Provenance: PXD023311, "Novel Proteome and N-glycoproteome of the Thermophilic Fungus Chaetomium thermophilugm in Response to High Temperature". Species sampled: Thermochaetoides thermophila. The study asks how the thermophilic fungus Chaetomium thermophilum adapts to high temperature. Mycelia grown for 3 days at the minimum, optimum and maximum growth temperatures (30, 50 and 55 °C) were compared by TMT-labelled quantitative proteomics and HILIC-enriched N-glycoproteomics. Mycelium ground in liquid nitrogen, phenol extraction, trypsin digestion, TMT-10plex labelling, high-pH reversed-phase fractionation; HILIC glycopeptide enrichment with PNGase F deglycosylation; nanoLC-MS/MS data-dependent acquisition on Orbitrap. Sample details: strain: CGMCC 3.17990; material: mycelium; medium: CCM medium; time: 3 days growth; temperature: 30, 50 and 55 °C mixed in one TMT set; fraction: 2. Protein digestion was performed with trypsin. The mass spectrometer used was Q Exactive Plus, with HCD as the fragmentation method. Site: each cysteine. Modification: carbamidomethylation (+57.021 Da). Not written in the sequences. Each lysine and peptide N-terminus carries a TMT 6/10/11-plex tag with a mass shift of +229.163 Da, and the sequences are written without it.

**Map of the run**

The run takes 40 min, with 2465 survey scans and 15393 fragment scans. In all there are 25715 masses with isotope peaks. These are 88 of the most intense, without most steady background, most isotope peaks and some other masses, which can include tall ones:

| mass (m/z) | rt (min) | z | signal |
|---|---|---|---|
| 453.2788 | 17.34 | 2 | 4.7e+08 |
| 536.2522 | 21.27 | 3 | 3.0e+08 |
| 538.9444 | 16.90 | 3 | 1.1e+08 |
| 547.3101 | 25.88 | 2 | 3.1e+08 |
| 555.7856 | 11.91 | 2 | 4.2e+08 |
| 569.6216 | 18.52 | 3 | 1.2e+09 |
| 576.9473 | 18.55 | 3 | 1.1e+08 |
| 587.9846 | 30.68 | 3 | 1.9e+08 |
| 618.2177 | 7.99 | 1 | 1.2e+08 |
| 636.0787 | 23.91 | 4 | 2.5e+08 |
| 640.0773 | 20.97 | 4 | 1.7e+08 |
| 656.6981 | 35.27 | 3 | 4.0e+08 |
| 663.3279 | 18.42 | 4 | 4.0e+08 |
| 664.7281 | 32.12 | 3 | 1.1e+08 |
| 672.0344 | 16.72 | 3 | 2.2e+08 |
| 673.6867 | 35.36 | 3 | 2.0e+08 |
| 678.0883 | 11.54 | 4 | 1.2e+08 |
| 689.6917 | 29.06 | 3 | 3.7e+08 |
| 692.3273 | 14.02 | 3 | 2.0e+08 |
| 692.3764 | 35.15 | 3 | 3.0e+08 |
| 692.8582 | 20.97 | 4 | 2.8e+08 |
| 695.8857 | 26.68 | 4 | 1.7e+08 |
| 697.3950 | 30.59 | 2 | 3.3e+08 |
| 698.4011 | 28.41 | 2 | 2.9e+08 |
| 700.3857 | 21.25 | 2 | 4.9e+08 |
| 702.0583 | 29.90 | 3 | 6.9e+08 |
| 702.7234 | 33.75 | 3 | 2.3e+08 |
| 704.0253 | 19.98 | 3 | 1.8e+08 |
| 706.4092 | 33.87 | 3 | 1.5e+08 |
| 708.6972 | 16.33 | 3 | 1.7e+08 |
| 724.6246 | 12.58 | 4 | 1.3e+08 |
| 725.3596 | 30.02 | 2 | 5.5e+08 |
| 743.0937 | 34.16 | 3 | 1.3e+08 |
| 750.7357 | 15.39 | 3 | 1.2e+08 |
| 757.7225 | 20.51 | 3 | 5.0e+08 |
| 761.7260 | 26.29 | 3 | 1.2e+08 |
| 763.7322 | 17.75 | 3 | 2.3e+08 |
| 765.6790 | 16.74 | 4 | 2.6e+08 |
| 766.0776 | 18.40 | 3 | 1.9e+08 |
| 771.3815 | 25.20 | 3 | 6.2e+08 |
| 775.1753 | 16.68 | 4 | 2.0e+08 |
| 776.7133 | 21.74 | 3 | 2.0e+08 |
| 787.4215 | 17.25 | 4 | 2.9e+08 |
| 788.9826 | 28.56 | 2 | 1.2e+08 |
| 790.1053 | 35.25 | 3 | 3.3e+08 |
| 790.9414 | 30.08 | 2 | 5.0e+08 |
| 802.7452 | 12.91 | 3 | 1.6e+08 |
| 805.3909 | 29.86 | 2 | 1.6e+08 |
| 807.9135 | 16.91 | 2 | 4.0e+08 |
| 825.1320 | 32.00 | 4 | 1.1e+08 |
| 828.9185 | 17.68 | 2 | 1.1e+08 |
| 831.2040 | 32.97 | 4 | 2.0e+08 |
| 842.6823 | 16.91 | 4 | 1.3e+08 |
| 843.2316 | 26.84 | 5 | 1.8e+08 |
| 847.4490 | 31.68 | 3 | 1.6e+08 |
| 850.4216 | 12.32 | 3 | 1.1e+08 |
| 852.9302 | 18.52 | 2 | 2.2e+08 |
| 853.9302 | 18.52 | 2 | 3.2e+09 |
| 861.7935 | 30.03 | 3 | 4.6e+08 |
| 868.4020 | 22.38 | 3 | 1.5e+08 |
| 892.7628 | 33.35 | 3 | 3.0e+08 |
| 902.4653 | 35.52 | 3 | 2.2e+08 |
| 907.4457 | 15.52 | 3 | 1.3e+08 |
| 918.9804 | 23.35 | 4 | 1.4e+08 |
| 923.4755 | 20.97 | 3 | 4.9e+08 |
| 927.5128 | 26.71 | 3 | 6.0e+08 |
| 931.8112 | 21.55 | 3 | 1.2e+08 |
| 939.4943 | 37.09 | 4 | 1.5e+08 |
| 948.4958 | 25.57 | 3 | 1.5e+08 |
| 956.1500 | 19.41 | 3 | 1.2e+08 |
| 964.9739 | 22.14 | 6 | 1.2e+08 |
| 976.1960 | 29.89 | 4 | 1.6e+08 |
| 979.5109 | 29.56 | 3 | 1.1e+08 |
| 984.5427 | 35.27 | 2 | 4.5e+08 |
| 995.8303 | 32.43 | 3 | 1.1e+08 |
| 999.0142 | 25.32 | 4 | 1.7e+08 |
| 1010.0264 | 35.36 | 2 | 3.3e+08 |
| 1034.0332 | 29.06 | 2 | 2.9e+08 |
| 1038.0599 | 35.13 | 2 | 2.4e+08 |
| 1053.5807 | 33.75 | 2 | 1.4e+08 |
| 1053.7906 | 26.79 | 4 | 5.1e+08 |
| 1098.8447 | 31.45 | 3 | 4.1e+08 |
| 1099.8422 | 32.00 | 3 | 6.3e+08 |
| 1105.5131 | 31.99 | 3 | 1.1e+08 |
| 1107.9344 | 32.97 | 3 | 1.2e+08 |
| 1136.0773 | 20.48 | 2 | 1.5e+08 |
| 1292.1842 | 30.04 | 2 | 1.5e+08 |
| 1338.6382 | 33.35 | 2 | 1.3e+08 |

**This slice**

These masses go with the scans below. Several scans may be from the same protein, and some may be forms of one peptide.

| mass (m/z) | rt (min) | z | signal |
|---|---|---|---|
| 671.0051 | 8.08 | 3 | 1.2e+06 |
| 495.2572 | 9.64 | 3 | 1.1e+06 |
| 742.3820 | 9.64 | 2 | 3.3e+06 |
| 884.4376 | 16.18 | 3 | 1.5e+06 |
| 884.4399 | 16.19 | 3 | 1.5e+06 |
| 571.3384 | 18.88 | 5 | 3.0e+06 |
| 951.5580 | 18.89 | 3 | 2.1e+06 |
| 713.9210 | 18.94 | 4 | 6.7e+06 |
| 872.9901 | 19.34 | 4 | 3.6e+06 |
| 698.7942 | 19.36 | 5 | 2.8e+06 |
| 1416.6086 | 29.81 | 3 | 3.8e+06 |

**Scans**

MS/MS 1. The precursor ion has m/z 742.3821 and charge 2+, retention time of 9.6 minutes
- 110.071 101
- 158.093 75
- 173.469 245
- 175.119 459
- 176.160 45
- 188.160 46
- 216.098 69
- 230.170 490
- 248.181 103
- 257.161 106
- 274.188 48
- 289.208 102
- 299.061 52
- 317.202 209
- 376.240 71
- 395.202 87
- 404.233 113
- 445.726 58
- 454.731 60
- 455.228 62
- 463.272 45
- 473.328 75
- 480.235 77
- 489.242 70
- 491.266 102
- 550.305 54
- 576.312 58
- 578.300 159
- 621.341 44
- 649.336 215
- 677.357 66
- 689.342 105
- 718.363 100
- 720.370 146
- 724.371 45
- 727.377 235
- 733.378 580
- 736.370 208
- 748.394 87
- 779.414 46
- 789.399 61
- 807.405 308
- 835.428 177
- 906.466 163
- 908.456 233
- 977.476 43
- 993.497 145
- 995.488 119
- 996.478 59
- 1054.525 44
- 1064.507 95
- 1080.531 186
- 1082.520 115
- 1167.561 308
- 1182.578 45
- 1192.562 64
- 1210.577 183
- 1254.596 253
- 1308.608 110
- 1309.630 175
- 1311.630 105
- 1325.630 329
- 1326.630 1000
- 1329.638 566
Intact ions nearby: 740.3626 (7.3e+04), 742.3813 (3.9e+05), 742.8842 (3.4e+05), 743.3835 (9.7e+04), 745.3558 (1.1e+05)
Fragment assignments:
175.119	y1
274.188	y2
576.312	y5
677.357	y6
748.394	y7
835.428	y8
906.466	y9
993.497	y10
1080.531	y11
1167.561	y12
317.202	b1
404.233	b2
491.266	b3
578.300	b4
649.336	b5
736.370	b6
807.405	b7
908.456	b8
995.488	b9
1082.520	b10
1210.577	b11
158.093	y1-NH3
257.161	y2-NH3
718.363	b6-H2O
789.399	b7-H2O
977.476	b9-H2O
1064.507	b10-H2O
1192.562	b11-H2O
289.208	a1
376.240	a2
463.272	a3
550.305	a4
621.341	a5
779.414	a7
1054.525	a10
1182.578	a11
733.378	precursor-H2O 2+
216.098	int(SQ)
230.170	intact tag
Leading candidate: SSSSASATSSQVR
How sure: 99%

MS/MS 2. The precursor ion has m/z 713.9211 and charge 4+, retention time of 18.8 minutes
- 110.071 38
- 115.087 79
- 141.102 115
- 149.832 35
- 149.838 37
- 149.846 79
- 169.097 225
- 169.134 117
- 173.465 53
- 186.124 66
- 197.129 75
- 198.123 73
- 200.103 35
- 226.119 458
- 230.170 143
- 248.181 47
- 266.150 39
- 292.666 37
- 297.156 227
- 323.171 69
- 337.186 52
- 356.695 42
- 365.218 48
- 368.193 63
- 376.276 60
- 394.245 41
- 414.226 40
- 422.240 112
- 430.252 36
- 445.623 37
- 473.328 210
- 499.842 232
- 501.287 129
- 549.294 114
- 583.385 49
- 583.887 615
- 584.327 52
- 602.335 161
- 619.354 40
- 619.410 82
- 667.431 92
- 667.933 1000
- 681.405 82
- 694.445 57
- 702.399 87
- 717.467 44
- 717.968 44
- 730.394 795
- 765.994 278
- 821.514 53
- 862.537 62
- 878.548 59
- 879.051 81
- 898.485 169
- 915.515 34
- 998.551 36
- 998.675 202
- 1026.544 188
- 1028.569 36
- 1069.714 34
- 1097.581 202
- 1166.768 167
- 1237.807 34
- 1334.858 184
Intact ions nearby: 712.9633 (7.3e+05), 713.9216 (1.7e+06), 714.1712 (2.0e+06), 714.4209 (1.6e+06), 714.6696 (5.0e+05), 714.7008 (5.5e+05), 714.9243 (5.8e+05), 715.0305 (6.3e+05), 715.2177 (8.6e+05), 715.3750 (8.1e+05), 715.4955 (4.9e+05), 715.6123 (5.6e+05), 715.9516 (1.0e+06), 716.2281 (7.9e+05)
Fragment assignments:
376.276	y1
473.328	y2
998.675	y5
499.842	y5 2+
1069.714	y6
1166.768	y7
583.887	y7 2+
1237.807	y8
619.410	y8 2+
1334.858	y9
667.933	y9 2+
445.623	y9 3+
717.467	y10 2+
765.994	y11 2+
878.548	y13 2+
430.252	b2
501.287	b3
602.335	b4
730.394	b5
898.485	b7
1026.544	b8
1097.581	b9
821.514	y12-NH3 2+
584.327	b4-H2O
702.399	a5
998.551	a8
141.102	int(PA-CO)
169.097	int(PA)
169.134	int(PV-CO)
197.129	int(PV)
198.123	int(QP-CO)
200.103	int(AQ)
226.119	int(QP)
266.150	int(PAP)
297.156	int(QPA)
323.171	int(PQP)
337.186	int(PAPA)
365.218	int(PVPA)
368.193	int(PAQA)
422.240	int(PQPV)
694.445	int(PAPAK)
230.170	intact tag
717.968	y10 2+ 13C
879.051	y13 2+ 13C
Leading candidate: EAATQPAQAPQPVPAPAPAKPK
How sure: 99%

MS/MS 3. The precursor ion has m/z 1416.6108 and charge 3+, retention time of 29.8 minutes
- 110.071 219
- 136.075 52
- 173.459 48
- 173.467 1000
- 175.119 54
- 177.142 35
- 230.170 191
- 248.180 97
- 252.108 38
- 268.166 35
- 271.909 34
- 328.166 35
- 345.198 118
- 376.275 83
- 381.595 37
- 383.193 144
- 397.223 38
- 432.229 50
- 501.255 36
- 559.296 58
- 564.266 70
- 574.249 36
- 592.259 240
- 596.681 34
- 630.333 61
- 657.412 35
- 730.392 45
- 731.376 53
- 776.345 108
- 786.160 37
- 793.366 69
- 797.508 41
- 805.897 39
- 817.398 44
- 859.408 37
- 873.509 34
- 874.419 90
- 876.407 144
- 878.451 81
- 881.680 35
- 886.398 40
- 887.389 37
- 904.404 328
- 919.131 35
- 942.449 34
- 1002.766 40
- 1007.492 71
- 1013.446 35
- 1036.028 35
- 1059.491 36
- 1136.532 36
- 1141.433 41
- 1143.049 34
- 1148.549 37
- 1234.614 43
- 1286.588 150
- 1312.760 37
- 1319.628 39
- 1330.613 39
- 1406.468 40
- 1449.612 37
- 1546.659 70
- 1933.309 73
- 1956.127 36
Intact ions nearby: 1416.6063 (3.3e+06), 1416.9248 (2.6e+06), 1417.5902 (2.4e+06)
Fragment assignments:
175.119	y1
559.296	y5
630.333	y6
731.376	y7
878.451	y8
1007.492	y9
1136.532	y10
1546.659	y13
345.198	b1
432.229	b2
592.259	b3
776.345	b5
904.404	b6
1286.588	b10
817.398	b13 2+
874.419	b14 2+
574.249	b3-H2O
886.398	b6-H2O
564.266	a3
876.407	a6
252.108	int(HN)
268.166	int(PGL)
383.193	int(PGLD)
110.071	imm. H
136.075	imm. Y
230.170	intact tag
Leading candidate: DSCPSQPGLDPIHNYM(+15.99)DYSYDSCYEEFTAGQQAR picked at isotope +1
How sure: 90%

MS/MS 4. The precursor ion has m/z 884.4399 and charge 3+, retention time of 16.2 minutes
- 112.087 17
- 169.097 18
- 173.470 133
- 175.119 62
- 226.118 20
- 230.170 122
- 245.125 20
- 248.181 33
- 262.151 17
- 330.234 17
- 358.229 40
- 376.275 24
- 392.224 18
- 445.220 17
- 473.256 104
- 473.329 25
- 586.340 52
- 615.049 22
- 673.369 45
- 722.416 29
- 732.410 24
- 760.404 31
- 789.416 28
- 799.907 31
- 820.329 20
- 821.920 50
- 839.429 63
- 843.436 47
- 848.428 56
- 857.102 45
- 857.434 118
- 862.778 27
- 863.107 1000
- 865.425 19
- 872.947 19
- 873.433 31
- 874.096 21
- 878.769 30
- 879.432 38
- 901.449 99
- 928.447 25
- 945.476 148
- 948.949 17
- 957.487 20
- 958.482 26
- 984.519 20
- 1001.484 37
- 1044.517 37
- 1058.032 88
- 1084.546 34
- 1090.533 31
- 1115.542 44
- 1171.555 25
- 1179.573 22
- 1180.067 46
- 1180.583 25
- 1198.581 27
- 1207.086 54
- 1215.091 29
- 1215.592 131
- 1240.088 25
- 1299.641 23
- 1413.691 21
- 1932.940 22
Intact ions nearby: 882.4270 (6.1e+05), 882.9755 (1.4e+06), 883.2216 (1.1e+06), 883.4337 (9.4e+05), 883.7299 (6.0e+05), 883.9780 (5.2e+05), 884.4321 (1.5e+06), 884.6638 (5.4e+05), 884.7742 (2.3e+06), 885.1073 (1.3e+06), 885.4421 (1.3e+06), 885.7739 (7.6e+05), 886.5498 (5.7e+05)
Fragment assignments:
175.119	y1
262.151	y2
848.428	y8
945.476	y9
872.947	y16 2+
358.229	b1
473.256	b2
586.340	b3
673.369	b4
760.404	b5
245.125	y2-NH3
928.447	y9-NH3
1084.546	y10-NH3
1299.641	y12-NH3
1413.691	y13-NH3
843.436	b6-CH4SO
957.487	b7-CH4SO
1044.517	b8-CH4SO
330.234	a1
732.410	a5
863.107	precursor-CH4SO 3+
878.769	precursor-NH3 3+
112.087	imm. R-NH3
230.170	intact tag
Leading candidate: QDLSSM(+15.99)NSINSQRPLNNSGTSR
How sure: 90%

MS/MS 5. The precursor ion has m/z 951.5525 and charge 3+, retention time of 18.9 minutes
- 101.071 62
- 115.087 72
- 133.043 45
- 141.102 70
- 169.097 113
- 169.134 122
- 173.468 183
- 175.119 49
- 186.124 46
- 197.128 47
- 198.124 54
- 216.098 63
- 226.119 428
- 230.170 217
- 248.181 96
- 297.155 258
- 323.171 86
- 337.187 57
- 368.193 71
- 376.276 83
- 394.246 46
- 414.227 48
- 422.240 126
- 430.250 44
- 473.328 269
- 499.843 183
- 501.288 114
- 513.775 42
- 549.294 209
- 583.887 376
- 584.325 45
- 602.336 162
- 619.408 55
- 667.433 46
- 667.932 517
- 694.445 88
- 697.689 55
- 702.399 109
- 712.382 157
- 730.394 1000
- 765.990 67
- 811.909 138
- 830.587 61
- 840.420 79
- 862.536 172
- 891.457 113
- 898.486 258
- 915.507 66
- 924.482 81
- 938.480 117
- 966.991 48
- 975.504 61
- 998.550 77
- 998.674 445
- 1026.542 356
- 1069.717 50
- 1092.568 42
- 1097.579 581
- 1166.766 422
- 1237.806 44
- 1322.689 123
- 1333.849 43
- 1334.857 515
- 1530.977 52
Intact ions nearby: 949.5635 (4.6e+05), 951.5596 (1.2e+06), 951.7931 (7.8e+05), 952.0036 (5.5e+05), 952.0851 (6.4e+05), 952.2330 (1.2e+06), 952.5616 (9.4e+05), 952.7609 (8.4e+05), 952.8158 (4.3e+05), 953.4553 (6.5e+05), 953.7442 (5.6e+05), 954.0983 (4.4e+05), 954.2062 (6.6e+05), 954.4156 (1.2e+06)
Same neutral mass as scan 2, at another charge and at about the same time. Recurring here: that scan's y6, y7, y7 2+, y8, y8 2+, y9, y9 2+ and y11 2+.
Fragment assignments:
376.276	y1
473.328	y2
830.587	y3
998.674	y5
499.843	y5 2+
1069.717	y6
1166.766	y7
583.887	y7 2+
1237.806	y8
619.408	y8 2+
1334.857	y9
667.932	y9 2+
1530.977	y11
765.990	y11 2+
430.250	b2
501.288	b3
602.336	b4
730.394	b5
898.486	b7
1026.542	b8
1097.579	b9
1322.689	b11
584.325	b4-H2O
712.382	b5-H2O
702.399	a5
998.550	a8
141.102	int(PA-CO)
169.097	int(PA)
169.134	int(PV-CO)
197.128	int(PV)
198.124	int(QP-CO)
226.119	int(QP)
297.155	int(QPA)
323.171	int(PQP)
337.187	int(PAPA)
368.193	int(PAQA)
422.240	int(PQPV)
694.445	int(PAPAK)
101.071	imm. Q
230.170	intact tag
Leading candidate: EAATQPAQAPQPVPAPAPAKPK
How sure: 90%

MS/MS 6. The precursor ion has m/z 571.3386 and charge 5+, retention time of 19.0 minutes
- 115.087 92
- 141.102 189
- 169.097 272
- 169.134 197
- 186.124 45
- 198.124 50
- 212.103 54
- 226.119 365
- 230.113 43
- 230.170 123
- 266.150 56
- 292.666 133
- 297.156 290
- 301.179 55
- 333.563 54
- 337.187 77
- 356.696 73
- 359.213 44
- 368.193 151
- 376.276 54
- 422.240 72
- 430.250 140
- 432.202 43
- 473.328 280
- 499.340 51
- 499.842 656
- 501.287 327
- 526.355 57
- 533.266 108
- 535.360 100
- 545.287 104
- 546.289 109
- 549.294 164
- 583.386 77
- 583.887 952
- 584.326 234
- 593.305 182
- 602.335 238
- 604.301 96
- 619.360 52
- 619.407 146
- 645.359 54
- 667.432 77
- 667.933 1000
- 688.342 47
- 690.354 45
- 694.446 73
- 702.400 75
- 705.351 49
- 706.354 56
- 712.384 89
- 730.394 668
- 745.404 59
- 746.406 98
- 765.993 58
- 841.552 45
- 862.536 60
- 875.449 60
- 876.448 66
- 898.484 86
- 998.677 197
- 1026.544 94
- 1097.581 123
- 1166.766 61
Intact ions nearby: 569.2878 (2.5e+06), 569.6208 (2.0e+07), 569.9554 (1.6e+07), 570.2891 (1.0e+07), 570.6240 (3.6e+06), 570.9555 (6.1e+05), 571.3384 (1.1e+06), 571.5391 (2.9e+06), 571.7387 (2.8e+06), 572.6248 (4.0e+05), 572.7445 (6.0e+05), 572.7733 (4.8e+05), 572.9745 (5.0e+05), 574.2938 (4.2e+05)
The same neutral mass as scan 2, in a different charge state and at about the same time. Shared peaks include that scan's y2, y5, y5 2+, y7, y7 2+, y8 2+, y9 2+ and y11 2+.
Fragment assignments:
376.276	y1
473.328	y2
998.677	y5
499.842	y5 2+
333.563	y5 3+
535.360	y6 2+
1166.766	y7
583.887	y7 2+
619.407	y8 2+
667.933	y9 2+
765.993	y11 2+
359.213	b1
430.250	b2
501.287	b3
602.335	b4
730.394	b5
898.484	b7
1026.544	b8
1097.581	b9
584.326	b4-H2O
712.384	b5-H2O
702.400	a5
141.102	int(PA-CO)
169.097	int(PA)
198.124	int(QP-CO)
212.103	int(TQ-H2O)
226.119	int(QP)
230.113	int(TQ)
266.150	int(PAP)
297.156	int(QPA)
337.187	int(PAPA)
368.193	int(PAQA)
422.240	int(PQPV)
526.355	int(PAK)
593.305	int(PAQAPQ)
694.446	int(PAPAK)
230.170	intact tag
Leading candidate: EAATQPAQAPQPVPAPAPAKPK
How sure: 99%

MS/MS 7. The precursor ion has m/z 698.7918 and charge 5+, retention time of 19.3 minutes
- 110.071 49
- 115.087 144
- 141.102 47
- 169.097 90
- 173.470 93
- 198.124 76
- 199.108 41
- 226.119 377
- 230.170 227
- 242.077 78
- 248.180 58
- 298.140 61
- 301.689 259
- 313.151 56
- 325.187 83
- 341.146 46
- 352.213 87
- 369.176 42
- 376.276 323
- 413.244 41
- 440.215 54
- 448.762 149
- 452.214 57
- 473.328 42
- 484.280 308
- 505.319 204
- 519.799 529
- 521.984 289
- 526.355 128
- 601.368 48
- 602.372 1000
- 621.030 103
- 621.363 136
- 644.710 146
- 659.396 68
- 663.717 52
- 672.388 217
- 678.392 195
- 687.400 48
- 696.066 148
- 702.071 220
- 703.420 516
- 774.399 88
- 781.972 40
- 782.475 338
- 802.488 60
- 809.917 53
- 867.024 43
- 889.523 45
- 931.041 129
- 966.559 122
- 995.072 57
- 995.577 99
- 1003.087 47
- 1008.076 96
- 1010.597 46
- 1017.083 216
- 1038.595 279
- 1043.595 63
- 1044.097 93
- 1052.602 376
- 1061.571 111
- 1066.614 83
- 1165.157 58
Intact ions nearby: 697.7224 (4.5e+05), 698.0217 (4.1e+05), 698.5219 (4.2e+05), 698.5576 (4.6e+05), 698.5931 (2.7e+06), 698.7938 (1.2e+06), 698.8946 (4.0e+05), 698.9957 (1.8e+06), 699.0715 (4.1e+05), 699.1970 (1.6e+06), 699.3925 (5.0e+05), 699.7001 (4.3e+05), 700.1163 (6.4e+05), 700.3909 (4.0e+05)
Fragment assignments:
376.276	y1
505.319	y2
602.372	y3
301.689	y3 2+
703.420	y4
352.213	y4 2+
802.488	y5
889.523	y6
1061.571	y8
413.244	b6 2+
448.762	b7 2+
484.280	b8 2+
1038.595	b9
519.799	b9 2+
782.475	b12 2+
521.984	b12 3+
931.041	b15 2+
621.030	b15 3+
966.559	b16 2+
644.710	b16 3+
1017.083	b17 2+
678.392	b17 3+
1052.602	b18 2+
702.071	b18 3+
1165.157	b20 2+
1008.076	b17-H2O 2+
1043.595	b18-H2O 2+
1044.097	b18-NH3 2+
1010.597	a9
141.102	int(AP-CO)
169.097	int(AP)
198.124	int(PQ-CO)
199.108	int(TP)
226.119	int(PQ)
298.140	int(PEA)
325.187	int(PQV)
369.176	int(PEAA)
440.215	int(PQVN(+0.98))
526.355	int(PAK)
230.170	intact tag
621.363	b15 3+ 13C
Leading candidate: RPEAAAAAAPAKPAEATAPQVN(+0.98)GSVTPEK picked at isotope +1
How sure: 90%

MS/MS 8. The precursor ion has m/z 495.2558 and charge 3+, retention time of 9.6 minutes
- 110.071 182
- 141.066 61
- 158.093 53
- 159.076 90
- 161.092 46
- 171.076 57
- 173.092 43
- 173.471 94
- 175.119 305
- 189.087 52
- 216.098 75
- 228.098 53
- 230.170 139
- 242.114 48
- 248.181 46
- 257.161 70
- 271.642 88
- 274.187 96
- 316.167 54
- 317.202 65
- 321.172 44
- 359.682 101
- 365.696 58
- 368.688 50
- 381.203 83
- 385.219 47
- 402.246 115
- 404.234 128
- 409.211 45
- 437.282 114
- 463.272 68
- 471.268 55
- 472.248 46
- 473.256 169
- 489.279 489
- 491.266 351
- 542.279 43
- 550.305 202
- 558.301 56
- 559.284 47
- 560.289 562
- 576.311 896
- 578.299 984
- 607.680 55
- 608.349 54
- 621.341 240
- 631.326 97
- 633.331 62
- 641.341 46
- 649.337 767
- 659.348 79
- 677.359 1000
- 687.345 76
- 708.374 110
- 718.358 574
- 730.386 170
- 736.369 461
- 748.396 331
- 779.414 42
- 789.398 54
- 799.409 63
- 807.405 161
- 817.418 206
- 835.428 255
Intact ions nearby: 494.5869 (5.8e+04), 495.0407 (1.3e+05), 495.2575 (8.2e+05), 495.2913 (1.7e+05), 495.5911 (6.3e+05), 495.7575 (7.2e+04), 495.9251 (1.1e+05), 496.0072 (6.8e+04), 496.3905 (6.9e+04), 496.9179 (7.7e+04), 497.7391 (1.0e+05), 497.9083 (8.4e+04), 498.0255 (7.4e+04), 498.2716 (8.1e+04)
Same neutral mass as scan 1, at another charge and at about the same time. Recurring here: scan 1's b6, b7, y1, y2, y5, y6, y7 and y8.
Fragment assignments:
175.119	y1
274.187	y2
402.246	y3
489.279	y4
576.311	y5
677.359	y6
748.396	y7
835.428	y8
317.202	b1
404.234	b2
491.266	b3
578.299	b4
649.337	b5
736.369	b6
807.405	b7
158.093	y1-NH3
257.161	y2-NH3
385.219	y3-NH3
471.268	y4-H2O
472.248	y4-NH3
558.301	y5-H2O
559.284	y5-NH3
659.348	y6-H2O
730.386	y7-H2O
365.696	y7-H2O 2+
817.418	y8-H2O
409.211	y8-H2O 2+
473.256	b3-H2O
560.289	b4-H2O
631.326	b5-H2O
718.358	b6-H2O
789.398	b7-H2O
463.272	a3
550.305	a4
621.341	a5
708.374	a6
779.414	a7
141.066	int(SA-H2O)
159.076	int(SA)
161.092	int(TS-CO)
171.076	int(TS-H2O)
173.092	int(AT)
189.087	int(TS)
216.098	int(SQ)
230.170	intact tag
Leading candidate: SSSSASATSSQVR
How sure: 99%

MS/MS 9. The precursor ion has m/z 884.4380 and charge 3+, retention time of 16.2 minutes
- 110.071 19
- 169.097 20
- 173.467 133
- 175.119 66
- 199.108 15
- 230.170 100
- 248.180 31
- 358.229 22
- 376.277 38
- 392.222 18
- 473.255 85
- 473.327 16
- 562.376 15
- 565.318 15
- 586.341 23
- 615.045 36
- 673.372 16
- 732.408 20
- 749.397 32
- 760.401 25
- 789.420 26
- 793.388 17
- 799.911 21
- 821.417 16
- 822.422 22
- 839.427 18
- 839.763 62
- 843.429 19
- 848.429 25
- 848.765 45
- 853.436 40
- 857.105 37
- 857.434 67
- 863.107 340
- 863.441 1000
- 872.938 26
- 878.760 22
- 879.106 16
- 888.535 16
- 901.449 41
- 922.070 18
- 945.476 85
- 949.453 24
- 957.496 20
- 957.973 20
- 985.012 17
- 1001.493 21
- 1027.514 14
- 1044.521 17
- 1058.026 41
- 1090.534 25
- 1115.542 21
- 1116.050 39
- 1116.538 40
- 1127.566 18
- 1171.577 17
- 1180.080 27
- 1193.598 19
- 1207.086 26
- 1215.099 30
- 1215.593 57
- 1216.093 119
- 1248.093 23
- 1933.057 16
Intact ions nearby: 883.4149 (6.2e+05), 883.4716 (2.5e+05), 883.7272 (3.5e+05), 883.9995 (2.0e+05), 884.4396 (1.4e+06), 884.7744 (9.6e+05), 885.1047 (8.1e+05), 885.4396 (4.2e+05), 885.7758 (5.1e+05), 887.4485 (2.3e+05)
Same precursor as scan 4 and at about the same time. Recurring here: that scan's b2, b3, b4, b5, y1, y8, y9 and y16 2+.
Fragment assignments:
175.119	y1
848.429	y8
945.476	y9
872.938	y16 2+
358.229	b1
473.255	b2
586.341	b3
673.372	b4
760.401	b5
1044.521	b8-CH4SO
732.408	a5
863.107	precursor-CH4SO 3+
878.760	precursor-NH3 3+
230.170	intact tag
863.441	precursor-CH4SO 3+ 13C
Leading candidate: QDLSSM(+15.99)NSINSQRPLNNSGTSR
How sure: 90%

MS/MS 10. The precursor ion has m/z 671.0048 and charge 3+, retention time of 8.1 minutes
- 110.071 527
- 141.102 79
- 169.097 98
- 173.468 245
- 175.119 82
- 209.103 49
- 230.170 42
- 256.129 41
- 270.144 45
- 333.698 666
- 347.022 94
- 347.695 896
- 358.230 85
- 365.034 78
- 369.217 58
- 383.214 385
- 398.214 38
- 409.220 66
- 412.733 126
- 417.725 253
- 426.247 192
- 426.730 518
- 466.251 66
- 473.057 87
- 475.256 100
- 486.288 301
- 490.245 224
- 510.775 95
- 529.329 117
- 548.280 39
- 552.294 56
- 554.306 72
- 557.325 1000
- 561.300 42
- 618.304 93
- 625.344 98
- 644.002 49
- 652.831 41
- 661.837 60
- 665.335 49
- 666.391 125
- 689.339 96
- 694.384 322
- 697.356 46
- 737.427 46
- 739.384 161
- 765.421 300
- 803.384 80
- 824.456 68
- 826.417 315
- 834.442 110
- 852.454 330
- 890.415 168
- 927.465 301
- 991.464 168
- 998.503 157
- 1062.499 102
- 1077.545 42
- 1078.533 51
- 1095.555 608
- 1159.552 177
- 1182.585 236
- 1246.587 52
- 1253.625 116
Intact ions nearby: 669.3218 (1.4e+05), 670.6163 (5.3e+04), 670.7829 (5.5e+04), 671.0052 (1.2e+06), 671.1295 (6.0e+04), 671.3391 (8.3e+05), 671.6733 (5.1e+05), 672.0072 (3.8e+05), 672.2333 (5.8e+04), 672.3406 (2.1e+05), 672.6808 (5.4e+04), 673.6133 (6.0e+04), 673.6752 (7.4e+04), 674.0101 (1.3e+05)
Fragment assignments:
175.119	y1
490.245	y4
618.304	y5
689.339	y6
803.384	y7
890.415	y8
991.464	y9
1062.499	y10
1159.552	y11
1246.587	y12
358.230	b1
486.288	b2
557.325	b3
694.384	b4
347.695	b4 2+
765.421	b5
383.214	b5 2+
852.454	b6
426.730	b6 2+
475.256	b7 2+
510.775	b8 2+
561.300	b9 2+
661.837	b11 2+
697.356	b12 2+
426.247	y4-CH4SO
554.306	y5-CH4SO
625.344	y6-CH4SO
739.384	y7-CH4SO
826.417	y8-CH4SO
927.465	y9-CH4SO
998.503	y10-CH4SO
1095.555	y11-CH4SO
1182.585	y12-CH4SO
1253.625	y13-CH4SO
834.442	b6-H2O
417.725	b6-H2O 2+
466.251	b7-H2O 2+
552.294	b9-H2O 2+
652.831	b11-H2O 2+
529.329	a3
666.391	a4
737.427	a5
824.456	a6
665.335	precursor-NH3 3+
141.102	int(PA-CO)
169.097	int(PA)
209.103	int(AH)
256.129	int(ASP)
270.144	int(PAT)
110.071	imm. H
230.170	intact tag
Leading candidate: QQAHASPATSNAQPM(+15.99)AR
How sure: 99%

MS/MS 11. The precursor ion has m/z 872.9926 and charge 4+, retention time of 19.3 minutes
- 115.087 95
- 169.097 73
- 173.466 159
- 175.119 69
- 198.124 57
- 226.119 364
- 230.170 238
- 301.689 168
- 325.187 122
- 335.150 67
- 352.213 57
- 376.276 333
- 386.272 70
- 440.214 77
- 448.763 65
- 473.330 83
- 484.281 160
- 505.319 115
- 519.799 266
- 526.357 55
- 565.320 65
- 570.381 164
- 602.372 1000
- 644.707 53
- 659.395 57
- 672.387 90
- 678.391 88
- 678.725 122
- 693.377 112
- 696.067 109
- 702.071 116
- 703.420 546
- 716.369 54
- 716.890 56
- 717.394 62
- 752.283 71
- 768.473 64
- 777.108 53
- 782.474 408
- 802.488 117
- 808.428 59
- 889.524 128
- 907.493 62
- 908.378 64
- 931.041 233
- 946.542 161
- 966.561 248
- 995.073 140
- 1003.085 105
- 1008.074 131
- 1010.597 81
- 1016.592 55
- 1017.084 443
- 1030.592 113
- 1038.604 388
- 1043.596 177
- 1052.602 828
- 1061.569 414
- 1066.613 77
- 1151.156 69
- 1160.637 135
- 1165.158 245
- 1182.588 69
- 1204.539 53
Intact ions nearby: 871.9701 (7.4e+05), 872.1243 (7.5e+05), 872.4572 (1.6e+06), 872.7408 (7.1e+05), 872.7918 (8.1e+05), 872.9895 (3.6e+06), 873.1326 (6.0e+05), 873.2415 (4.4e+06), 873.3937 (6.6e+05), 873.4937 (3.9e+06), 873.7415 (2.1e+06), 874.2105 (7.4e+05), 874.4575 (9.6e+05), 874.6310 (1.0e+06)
Fragment assignments:
376.276	y1
505.319	y2
602.372	y3
301.689	y3 2+
703.420	y4
352.213	y4 2+
802.488	y5
889.524	y6
946.542	y7
1061.569	y8
1160.637	y9
693.377	y11 2+
386.272	b1
448.763	b7 2+
484.281	b8 2+
519.799	b9 2+
782.474	b12 2+
931.041	b15 2+
966.561	b16 2+
644.707	b16 3+
1017.084	b17 2+
678.391	b17 3+
1052.602	b18 2+
702.071	b18 3+
1165.158	b20 2+
777.108	b20 3+
1008.074	b17-H2O 2+
1043.596	b18-H2O 2+
169.097	int(AP)
198.124	int(PQ-CO)
226.119	int(PQ)
325.187	int(PQV)
440.214	int(PQVN(+0.98))
526.357	int(PAK)
230.170	intact tag
678.725	b17 3+ 13C
Leading candidate: RPEAAAAAAPAKPAEATAPQVN(+0.98)GSVTPEK
How sure: 99%

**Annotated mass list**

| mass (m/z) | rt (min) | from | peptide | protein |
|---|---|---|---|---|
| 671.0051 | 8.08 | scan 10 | QQAHASPATSNAQPM(+15.99)AR | General negative regulator of transcription subunit 4 (G0S8U0) |
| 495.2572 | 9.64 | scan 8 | SSSSASATSSQVR | ubiquitinyl hydrolase 1 (G0SEF8) |
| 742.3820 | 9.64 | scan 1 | SSSSASATSSQVR | ubiquitinyl hydrolase 1 (G0SEF8) |
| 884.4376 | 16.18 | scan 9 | QDLSSM(+15.99)NSINSQRPLNNSGTSR | General negative regulator of transcription subunit 4 (G0S8U0) |
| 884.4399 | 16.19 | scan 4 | QDLSSM(+15.99)NSINSQRPLNNSGTSR | General negative regulator of transcription subunit 4 (G0S8U0) |
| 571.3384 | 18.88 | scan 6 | EAATQPAQAPQPVPAPAPAKPK | ubiquitinyl hydrolase 1 (G0SEF8) |
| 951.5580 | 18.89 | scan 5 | EAATQPAQAPQPVPAPAPAKPK | ubiquitinyl hydrolase 1 (G0SEF8) |
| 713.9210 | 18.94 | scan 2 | EAATQPAQAPQPVPAPAPAKPK | ubiquitinyl hydrolase 1 (G0SEF8) |
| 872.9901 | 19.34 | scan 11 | RPEAAAAAAPAKPAEATAPQVN(+0.98)GSVTPEK | ubiquitinyl hydrolase 1 (G0SEF8) |
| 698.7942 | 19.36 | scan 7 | RPEAAAAAAPAKPAEATAPQVN(+0.98)GSVTPEK picked at isotope +1 | ubiquitinyl hydrolase 1 (G0SEF8) |
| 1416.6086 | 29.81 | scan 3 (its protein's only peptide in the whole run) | DSCPSQPGLDPIHNYM(+15.99)DYSYDSCYEEFTAGQQAR picked at isotope +1 | Metalloprotease MEP1-like protein (G0SEK4) (rests on one peptide) |

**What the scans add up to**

- Scans 1, 2, 5, 6, 7, 8 and 11: 3 peptides of ubiquitinyl hydrolase 1 (CTHT_0063590, G0SEF8, Chaetomium thermophilum). These scans cover residues 434-462, 469-490 and 499-511 of its 1016 residues.
- Scans 4, 9 and 10: 2 peptides of General negative regulator of transcription subunit 4 (CTHT_0043390, G0S8U0, Chaetomium thermophilum). These scans cover residues 241-262 and 267-283 of its 1709 residues.